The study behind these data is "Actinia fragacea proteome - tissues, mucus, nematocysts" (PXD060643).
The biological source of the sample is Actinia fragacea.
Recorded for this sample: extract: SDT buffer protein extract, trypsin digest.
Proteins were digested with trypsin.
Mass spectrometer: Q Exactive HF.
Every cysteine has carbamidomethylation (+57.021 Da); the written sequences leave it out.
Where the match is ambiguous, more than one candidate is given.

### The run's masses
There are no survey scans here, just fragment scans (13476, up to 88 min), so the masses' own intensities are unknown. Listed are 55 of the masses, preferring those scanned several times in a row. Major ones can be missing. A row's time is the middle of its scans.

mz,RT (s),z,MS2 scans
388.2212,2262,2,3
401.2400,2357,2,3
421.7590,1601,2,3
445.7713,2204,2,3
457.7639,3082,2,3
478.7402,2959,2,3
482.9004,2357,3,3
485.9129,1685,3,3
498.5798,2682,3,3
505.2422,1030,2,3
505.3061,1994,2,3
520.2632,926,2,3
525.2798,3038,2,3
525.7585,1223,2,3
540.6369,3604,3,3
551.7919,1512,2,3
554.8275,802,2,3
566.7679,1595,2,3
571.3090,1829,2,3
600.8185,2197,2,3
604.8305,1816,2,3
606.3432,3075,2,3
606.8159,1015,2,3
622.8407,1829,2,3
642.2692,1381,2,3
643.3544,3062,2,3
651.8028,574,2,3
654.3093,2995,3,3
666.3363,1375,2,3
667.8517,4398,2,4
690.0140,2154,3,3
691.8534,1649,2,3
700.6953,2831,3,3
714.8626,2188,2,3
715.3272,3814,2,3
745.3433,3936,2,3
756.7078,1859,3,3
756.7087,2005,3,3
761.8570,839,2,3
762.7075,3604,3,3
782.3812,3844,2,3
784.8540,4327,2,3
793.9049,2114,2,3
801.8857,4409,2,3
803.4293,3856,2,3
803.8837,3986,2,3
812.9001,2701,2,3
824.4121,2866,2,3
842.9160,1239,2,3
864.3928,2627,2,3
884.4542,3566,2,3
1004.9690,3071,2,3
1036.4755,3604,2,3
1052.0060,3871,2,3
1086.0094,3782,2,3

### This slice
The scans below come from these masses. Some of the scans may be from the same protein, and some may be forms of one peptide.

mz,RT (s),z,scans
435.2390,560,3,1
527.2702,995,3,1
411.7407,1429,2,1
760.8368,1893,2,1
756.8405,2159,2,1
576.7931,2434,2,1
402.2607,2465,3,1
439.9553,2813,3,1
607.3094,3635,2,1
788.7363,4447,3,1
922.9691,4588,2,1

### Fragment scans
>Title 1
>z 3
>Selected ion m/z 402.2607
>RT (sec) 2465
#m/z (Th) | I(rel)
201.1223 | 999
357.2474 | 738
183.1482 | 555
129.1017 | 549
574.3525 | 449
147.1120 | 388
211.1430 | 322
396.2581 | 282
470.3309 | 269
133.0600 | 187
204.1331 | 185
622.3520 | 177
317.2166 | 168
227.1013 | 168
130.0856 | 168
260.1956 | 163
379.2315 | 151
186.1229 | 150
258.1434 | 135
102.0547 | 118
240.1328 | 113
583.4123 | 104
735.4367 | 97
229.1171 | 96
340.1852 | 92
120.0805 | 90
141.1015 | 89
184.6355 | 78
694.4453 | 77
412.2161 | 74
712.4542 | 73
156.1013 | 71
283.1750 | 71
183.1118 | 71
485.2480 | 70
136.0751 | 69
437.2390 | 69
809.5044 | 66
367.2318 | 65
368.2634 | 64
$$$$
Peak labels: {"147.1120": "y1 +K", "260.1956": "y2 +I", "357.2474": "y3 +P", "470.3309": "y4 +L", "583.4123": "y5 +I", "712.4542": "y6 +E", "809.5044": "y7 +P", "186.1229": "b2 +GK", "283.1750": "b3 +P", "396.2581": "b4 +I", "622.3520": "b6 +PE", "735.4367": "b7 +I", "129.1017": "y1-H2O", "130.0856": "y1-NH3", "694.4453": "y6-H2O", "379.2315": "b4-NH3", "368.2634": "a4", "340.1852": "internal-IPE", "437.2390": "internal-PIPE", "102.0547": "imm E"}
Putative peptide: GKPIPEILPIK
P(correct): 99%
Source protein: Zinc finger RNA-binding protein-like (LOC116290562, A0A6P8HAJ9, Actinia tenebrosa)

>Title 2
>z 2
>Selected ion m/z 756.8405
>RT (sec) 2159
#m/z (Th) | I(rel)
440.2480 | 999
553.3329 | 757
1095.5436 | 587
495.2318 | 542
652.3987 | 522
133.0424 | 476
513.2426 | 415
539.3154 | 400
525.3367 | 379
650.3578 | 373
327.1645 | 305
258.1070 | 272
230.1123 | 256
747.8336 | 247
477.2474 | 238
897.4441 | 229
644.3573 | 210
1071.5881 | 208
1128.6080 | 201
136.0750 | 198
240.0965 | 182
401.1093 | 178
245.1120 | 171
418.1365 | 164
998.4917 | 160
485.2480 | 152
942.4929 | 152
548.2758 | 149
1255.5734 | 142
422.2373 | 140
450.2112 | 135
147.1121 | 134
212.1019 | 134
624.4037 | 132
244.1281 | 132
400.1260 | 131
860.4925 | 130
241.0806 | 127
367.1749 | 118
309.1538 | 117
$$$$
Peak labels: {"147.1121": "y1 +K", "477.2474": "y4 +CGL", "897.4441": "y8", "998.4917": "y9 +T", "1095.5436": "y10 +P", "548.2758": "y10^2", "1255.5734": "y11 +C", "258.1070": "b2 +QE", "418.1365": "b3 +C", "240.0965": "b2-H2O", "241.0806": "b2-NH3", "400.1260": "b3-H2O", "401.1093": "b3-NH3", "230.1123": "a2", "747.8336": "prec-H2O^2", "133.0424": "imm C(cam)", "136.0750": "imm Y"}
Putative peptide: QECPTGSYICGLK
P(correct): 90%
Source protein: a variant or close relative of Vitelline membrane outer layer protein 1 homolog (LOC116292777, A0A6P8HLZ2, Actinia tenebrosa)

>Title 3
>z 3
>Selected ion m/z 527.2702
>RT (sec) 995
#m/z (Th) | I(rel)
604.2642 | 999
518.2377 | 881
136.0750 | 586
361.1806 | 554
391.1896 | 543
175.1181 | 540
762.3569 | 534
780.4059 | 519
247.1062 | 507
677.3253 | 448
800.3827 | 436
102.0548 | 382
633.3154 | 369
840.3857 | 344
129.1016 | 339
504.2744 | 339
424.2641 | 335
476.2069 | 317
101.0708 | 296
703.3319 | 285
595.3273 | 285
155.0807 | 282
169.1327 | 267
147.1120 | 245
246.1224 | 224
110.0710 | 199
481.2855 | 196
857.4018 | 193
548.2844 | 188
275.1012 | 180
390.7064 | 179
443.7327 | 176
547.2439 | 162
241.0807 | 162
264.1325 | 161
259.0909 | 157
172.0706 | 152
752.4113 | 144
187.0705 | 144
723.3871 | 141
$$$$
Peak labels: {"175.1181": "y1 +R", "361.1806": "y3 +GE", "476.2069": "y4 +N(deam)", "547.2439": "y5 +A", "604.2642": "y6 +G", "703.3319": "y7 +V", "800.3827": "y8 +P", "857.4018": "y9 +G", "424.2641": "b4", "481.2855": "b5 +G", "595.3273": "b6 +N", "723.3871": "b7 +Q", "780.4059": "b8 +G", "390.7064": "b8^2", "840.3857": "y9-NH3", "752.4113": "a8", "155.0807": "internal-GP", "172.0706": "internal-GN", "187.0705": "internal-AN(deam)", "101.0708": "imm Q", "102.0548": "imm E"}
Putative peptide: RGPIGNQGPVGAN(deam)GER
P(correct): 99%
Source protein: Collagen alpha-1(I) chain-like (LOC116295430, A0A6P8HUN6, Actinia tenebrosa)

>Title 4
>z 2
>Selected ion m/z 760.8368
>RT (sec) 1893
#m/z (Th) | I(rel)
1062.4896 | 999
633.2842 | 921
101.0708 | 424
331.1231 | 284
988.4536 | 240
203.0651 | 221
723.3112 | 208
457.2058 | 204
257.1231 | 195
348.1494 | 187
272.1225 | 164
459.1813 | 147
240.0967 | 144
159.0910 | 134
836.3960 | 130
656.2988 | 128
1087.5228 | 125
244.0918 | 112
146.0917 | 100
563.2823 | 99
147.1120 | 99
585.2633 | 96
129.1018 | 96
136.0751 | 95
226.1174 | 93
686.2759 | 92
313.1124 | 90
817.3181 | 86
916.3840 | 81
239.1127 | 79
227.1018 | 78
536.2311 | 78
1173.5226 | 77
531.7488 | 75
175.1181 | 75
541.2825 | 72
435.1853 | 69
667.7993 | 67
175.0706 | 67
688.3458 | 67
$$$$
Peak labels: {"147.1120": "y1 +K", "563.2823": "y5", "723.3112": "y6 +C", "836.3960": "y7 +I", "1062.4896": "y9 +PE", "531.7488": "y9^2", "203.0651": "b2 +SD", "331.1231": "b3 +Q", "459.1813": "b4 +Q", "129.1018": "y1-H2O", "1173.5226": "y10-NH3", "313.1124": "b3-H2O", "175.0706": "a2", "686.2759": "internal-PEICGE", "101.0708": "imm Q"}
Putative peptide: SDQQPEICGEMVK
P(correct): 99%
Source protein: Uncharacterized protein LOC116297886 (LOC116297886, A0A6P8I2N1, Actinia tenebrosa)

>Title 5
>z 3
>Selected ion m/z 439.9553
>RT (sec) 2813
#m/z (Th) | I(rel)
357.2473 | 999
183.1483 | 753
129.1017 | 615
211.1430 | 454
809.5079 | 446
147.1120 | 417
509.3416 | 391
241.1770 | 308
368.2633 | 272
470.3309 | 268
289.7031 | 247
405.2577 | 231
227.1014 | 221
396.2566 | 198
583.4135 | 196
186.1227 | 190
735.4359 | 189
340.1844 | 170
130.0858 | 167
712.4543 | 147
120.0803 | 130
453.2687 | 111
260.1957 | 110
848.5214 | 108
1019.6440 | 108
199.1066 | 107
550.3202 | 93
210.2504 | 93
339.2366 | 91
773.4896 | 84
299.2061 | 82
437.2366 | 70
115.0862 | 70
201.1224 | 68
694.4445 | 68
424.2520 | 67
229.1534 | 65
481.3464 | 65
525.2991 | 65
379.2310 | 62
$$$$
Compared with scan 1, the neutral mass is about 113.08 Da heavier. Shared peaks include scan 1's y1, y2, y3, y4, y5, y6 and y7. Moved by the same mass: scan 1's b2 to 299.2061 (b3 here), b3 to 396.2566 (b4 here), b4 to 509.3416 (b5 here), b6 to 735.4359 (b7 here), b7 to 848.5214 (b8 here).
Peak labels: {"147.1120": "y1 +K", "260.1957": "y2 +I", "357.2473": "y3 +P", "470.3309": "y4 +L", "583.4135": "y5 +I", "712.4543": "y6 +E", "809.5079": "y7 +P", "405.2577": "y7^2", "1019.6440": "y9 +PI", "299.2061": "b3 +LGK", "396.2566": "b4 +P", "509.3416": "b5 +I", "735.4359": "b7 +PE", "848.5214": "b8 +I", "129.1017": "y1-H2O", "130.0858": "y1-NH3", "339.2366": "y3-H2O", "694.4445": "y6-H2O", "379.2310": "b4-NH3", "368.2633": "a4", "481.3464": "a5", "183.1483": "internal-PI-CO", "186.1227": "internal-GK", "199.1066": "internal-PE-CO", "211.1430": "internal-PI", "227.1014": "internal-PE", "340.1844": "internal-IPE", "437.2366": "internal-PIPE", "453.2687": "internal-IPEI", "550.3202": "internal-PIPEI"}
Putative peptide: LGKPIPEILPIK
P(correct): 99%
Source protein: Zinc finger RNA-binding protein-like (LOC116290562, A0A6P8HAJ9, Actinia tenebrosa)

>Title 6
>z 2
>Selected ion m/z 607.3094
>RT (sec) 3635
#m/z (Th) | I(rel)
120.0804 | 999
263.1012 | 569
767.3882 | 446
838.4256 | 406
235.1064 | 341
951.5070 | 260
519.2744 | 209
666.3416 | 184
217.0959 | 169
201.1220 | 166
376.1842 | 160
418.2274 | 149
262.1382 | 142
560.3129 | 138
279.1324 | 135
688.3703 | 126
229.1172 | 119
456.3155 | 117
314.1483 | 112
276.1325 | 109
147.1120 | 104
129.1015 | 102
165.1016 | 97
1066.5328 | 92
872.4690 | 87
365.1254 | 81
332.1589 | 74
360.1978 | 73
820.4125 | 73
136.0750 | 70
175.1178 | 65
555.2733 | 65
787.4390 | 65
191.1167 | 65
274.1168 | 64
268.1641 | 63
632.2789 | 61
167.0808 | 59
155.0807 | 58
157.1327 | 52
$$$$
Peak labels: {"147.1120": "y1 +K", "262.1382": "y2 +D", "418.2274": "y4 +GV", "519.2744": "y5 +T", "666.3416": "y6 +F", "767.3882": "y7 +T", "838.4256": "y8 +A", "951.5070": "y9 +L", "1066.5328": "y10 +D", "263.1012": "b2 +FD", "376.1842": "b3 +L", "129.1015": "y1-H2O", "820.4125": "y8-H2O", "235.1064": "a2", "201.1220": "internal-DL-CO", "229.1172": "internal-DL", "120.0804": "imm F"}
Putative peptide: FDLATFTGVDK
P(correct): 99%
Source protein: Zinc finger RNA-binding protein-like (LOC116290562, A0A6P8HAJ9, Actinia tenebrosa)

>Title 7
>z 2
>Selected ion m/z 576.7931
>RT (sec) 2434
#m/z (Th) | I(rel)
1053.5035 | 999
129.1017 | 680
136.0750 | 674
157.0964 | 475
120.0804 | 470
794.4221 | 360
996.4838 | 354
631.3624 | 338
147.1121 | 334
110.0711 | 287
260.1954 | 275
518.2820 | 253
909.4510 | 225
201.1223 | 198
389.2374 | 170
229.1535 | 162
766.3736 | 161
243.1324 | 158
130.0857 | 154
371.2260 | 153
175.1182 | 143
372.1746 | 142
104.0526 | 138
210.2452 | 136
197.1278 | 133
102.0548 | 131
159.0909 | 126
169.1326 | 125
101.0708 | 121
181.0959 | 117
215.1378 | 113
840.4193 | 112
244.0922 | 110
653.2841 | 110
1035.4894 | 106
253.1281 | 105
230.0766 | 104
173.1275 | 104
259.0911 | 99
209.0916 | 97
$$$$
Peak labels: {"147.1121": "y1 +K", "260.1954": "y2 +I", "389.2374": "y3 +E", "518.2820": "y4 +E", "631.3624": "y5 +L", "794.4221": "y6 +Y", "909.4510": "y7 +D", "996.4838": "y8 +S", "1053.5035": "y9 +G", "157.0964": "b2 +VG", "130.0857": "y1-NH3", "371.2260": "y3-H2O", "1035.4894": "y9-H2O", "129.1017": "a2", "215.1378": "internal-LE-CO", "243.1324": "internal-LE", "259.0911": "internal-EE", "372.1746": "internal-LEE", "102.0548": "imm E", "136.0750": "imm Y"}
Putative peptide: VGSDYLEEIK
P(correct): 99%
Source protein: Zinc finger RNA-binding protein-like (LOC116290562, A0A6P8HAJ9, Actinia tenebrosa)

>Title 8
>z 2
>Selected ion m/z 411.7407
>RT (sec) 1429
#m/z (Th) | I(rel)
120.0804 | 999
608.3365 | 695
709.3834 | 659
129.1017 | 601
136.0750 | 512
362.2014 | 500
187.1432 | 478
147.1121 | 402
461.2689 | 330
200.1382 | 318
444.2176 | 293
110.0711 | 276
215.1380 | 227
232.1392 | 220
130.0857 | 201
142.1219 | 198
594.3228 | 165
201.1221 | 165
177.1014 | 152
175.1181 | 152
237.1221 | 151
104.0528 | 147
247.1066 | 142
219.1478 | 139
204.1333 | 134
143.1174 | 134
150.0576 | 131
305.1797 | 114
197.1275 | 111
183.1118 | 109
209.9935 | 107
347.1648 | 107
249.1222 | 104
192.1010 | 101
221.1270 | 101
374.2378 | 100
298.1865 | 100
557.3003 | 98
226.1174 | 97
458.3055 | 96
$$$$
Peak labels: {"147.1121": "y1 +K", "305.1797": "y3 +GT", "608.3365": "y6 +FVG", "709.3834": "y7 +T", "215.1380": "b2 +IT", "362.2014": "b3 +F", "461.2689": "b4 +V", "129.1017": "y1-H2O", "130.0857": "y1-NH3", "197.1275": "b2-H2O", "557.3003": "b6-H2O", "187.1432": "a2", "221.1270": "internal-TF-CO", "249.1222": "internal-TF", "120.0804": "imm F"}
Putative peptide: ITFVGGTK
P(correct): 99%
Source protein: Zinc finger RNA-binding protein-like (LOC116290562, A0A6P8HAJ9, Actinia tenebrosa)

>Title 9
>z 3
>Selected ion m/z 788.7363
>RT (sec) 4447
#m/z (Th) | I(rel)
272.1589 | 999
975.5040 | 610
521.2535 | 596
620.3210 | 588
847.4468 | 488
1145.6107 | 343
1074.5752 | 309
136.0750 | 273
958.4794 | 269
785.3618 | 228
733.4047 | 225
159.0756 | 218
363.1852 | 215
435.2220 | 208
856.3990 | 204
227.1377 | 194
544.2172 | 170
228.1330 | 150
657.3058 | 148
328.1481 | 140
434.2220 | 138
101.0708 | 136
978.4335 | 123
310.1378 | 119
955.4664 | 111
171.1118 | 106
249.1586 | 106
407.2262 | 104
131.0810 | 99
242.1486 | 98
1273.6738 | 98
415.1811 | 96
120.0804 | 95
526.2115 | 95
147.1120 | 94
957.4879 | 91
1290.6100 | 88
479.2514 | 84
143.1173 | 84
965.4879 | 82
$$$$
Peak labels: {"147.1120": "y1 +K", "363.1852": "y3 +SE", "434.2220": "y4 +A", "521.2535": "y5 +S", "620.3210": "y6 +V", "733.4047": "y7 +I", "847.4468": "y8 +N", "975.5040": "y9 +Q", "1074.5752": "y10 +V", "1145.6107": "y11 +A", "1273.6738": "y12 +Q", "965.4879": "y18^2", "159.0756": "b2 +SA", "272.1589": "b3 +I", "435.2220": "b4 +Y", "978.4335": "b9", "1290.6100": "b12 +LQA", "957.4879": "y9-H2O", "958.4794": "y9-NH3", "479.2514": "y9-H2O^2", "131.0810": "a2", "407.2262": "a4", "143.1173": "internal-AV-CO", "171.1118": "internal-AV", "228.1330": "internal-VQ", "242.1486": "internal-LQ", "310.1378": "internal-PTE-H2O", "328.1481": "internal-PTE", "415.1811": "internal-PTES", "657.3058": "internal-PTESEL", "101.0708": "imm Q", "136.0750": "imm Y"}
Putative peptide: SAIYPTESELQAVQNIVSASEK
P(correct): 99%
Source protein: Zinc finger RNA-binding protein-like (LOC116290562, A0A6P8HAJ9, Actinia tenebrosa)

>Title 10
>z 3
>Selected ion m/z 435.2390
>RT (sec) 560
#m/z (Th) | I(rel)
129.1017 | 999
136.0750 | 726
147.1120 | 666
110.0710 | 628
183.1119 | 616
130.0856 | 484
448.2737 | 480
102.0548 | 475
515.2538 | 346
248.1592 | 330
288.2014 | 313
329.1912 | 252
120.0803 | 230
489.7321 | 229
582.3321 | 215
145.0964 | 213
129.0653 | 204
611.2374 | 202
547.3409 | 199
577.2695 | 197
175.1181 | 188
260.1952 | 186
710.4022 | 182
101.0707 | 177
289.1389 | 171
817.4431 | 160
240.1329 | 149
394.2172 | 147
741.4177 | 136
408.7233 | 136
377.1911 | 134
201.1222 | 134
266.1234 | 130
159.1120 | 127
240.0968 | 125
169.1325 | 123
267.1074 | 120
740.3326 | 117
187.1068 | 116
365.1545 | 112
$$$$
Peak labels: {"147.1120": "y1 +K", "260.1952": "y2 +L", "448.2737": "y4 +ST", "547.3409": "y5 +V", "710.4022": "y6 +Y", "394.2172": "b3 +KQH", "129.1017": "y1-H2O", "130.0856": "y1-NH3", "240.1329": "b2-NH3", "120.0803": "b2-H2O^2", "377.1911": "b3-NH3", "577.2695": "b5-NH3", "289.1389": "b5-NH3^2", "740.3326": "b6-NH3", "159.1120": "internal-VS-CO", "187.1068": "internal-VS", "266.1234": "internal-QH", "101.0707": "imm Q", "102.0548": "imm E", "110.0710": "imm H", "136.0750": "imm Y"}
Putative peptide: KQHAEYVSTLK
P(correct): 99%
Source protein: N(G),N(G)-dimethylarginine dimethylaminohydrolase 1-like (LOC116297031, A0A6P8I8P1, Actinia tenebrosa)

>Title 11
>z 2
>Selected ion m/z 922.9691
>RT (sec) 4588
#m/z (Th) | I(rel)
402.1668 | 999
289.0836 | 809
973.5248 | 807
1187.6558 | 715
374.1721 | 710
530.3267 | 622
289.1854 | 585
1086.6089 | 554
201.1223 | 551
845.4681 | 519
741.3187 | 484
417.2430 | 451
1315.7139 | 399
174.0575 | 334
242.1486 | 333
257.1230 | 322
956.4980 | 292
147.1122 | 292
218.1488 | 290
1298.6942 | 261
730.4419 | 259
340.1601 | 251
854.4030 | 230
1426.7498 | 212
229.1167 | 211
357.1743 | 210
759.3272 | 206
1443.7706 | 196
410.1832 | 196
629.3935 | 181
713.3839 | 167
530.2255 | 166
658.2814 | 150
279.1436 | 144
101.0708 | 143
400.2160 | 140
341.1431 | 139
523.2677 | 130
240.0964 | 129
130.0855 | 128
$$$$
Peak labels: {"147.1122": "y1 +K", "218.1488": "y2 +A", "289.1854": "y3 +A", "417.2430": "y4 +Q", "530.3267": "y5 +L", "629.3935": "y6 +V", "730.4419": "y7 +T", "845.4681": "y8 +D", "973.5248": "y9 +Q", "1086.6089": "y10 +I", "1187.6558": "y11 +T", "1315.7139": "y12 +Q", "1443.7706": "y13 +Q", "174.0575": "b1 +(ac)-M", "289.0836": "b2 +D", "402.1668": "b3 +I", "530.2255": "b4 +Q", "658.2814": "b5 +Q", "759.3272": "b6 +T", "130.0855": "y1-NH3", "201.1223": "y2-NH3", "400.2160": "y4-NH3", "956.4980": "y9-NH3", "1298.6942": "y12-NH3", "1426.7498": "y13-NH3", "713.3839": "y13-H2O^2", "741.3187": "b6-H2O", "854.4030": "b7-H2O", "374.1721": "a3", "229.1167": "internal-DI", "242.1486": "internal-IQ", "257.1230": "internal-QQ", "357.1743": "internal-DIQ", "101.0708": "imm Q"}
Putative peptide: (ac)-MDIQQTIQDTVLQAAK
P(correct): 90%
Source protein: Thioredoxin domain-containing protein 9 (LOC116304353, A0A6P8ISI7, Actinia tenebrosa)

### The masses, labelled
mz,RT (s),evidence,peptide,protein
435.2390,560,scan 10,KQHAEYVSTLK,"N(G),N(G)-dimethylarginine dimethylaminohydrolase 1-like (A0A6P8I8P1)"
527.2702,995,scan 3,RGPIGNQGPVGAN(deam)GER,Collagen alpha-1(I) chain-like (A0A6P8HUN6)
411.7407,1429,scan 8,ITFVGGTK,Zinc finger RNA-binding protein-like (A0A6P8HAJ9)
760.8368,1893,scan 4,SDQQPEICGEMVK,Uncharacterized protein LOC116297886 (A0A6P8I2N1)
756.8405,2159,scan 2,QECPTGSYICGLK,a variant or close relative of Vitelline membrane outer layer protein 1 homolog (A0A6P8HLZ2)
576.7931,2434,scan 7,VGSDYLEEIK,Zinc finger RNA-binding protein-like (A0A6P8HAJ9)
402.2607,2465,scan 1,GKPIPEILPIK,Zinc finger RNA-binding protein-like (A0A6P8HAJ9)
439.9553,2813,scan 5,LGKPIPEILPIK,Zinc finger RNA-binding protein-like (A0A6P8HAJ9)
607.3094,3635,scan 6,FDLATFTGVDK,Zinc finger RNA-binding protein-like (A0A6P8HAJ9)
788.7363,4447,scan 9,SAIYPTESELQAVQNIVSASEK,Zinc finger RNA-binding protein-like (A0A6P8HAJ9)
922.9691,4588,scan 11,(ac)-MDIQQTIQDTVLQAAK,Thioredoxin domain-containing protein 9 (A0A6P8ISI7)

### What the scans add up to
- Scans 1, 5, 6, 7, 8 and 9: 6 peptides of Zinc finger RNA-binding protein-like (LOC116290562, A0A6P8HAJ9, Actinia tenebrosa). These scans cover residues 371-382, 419-426, 473-483, 487-496 and 660-681 of its 1055 residues.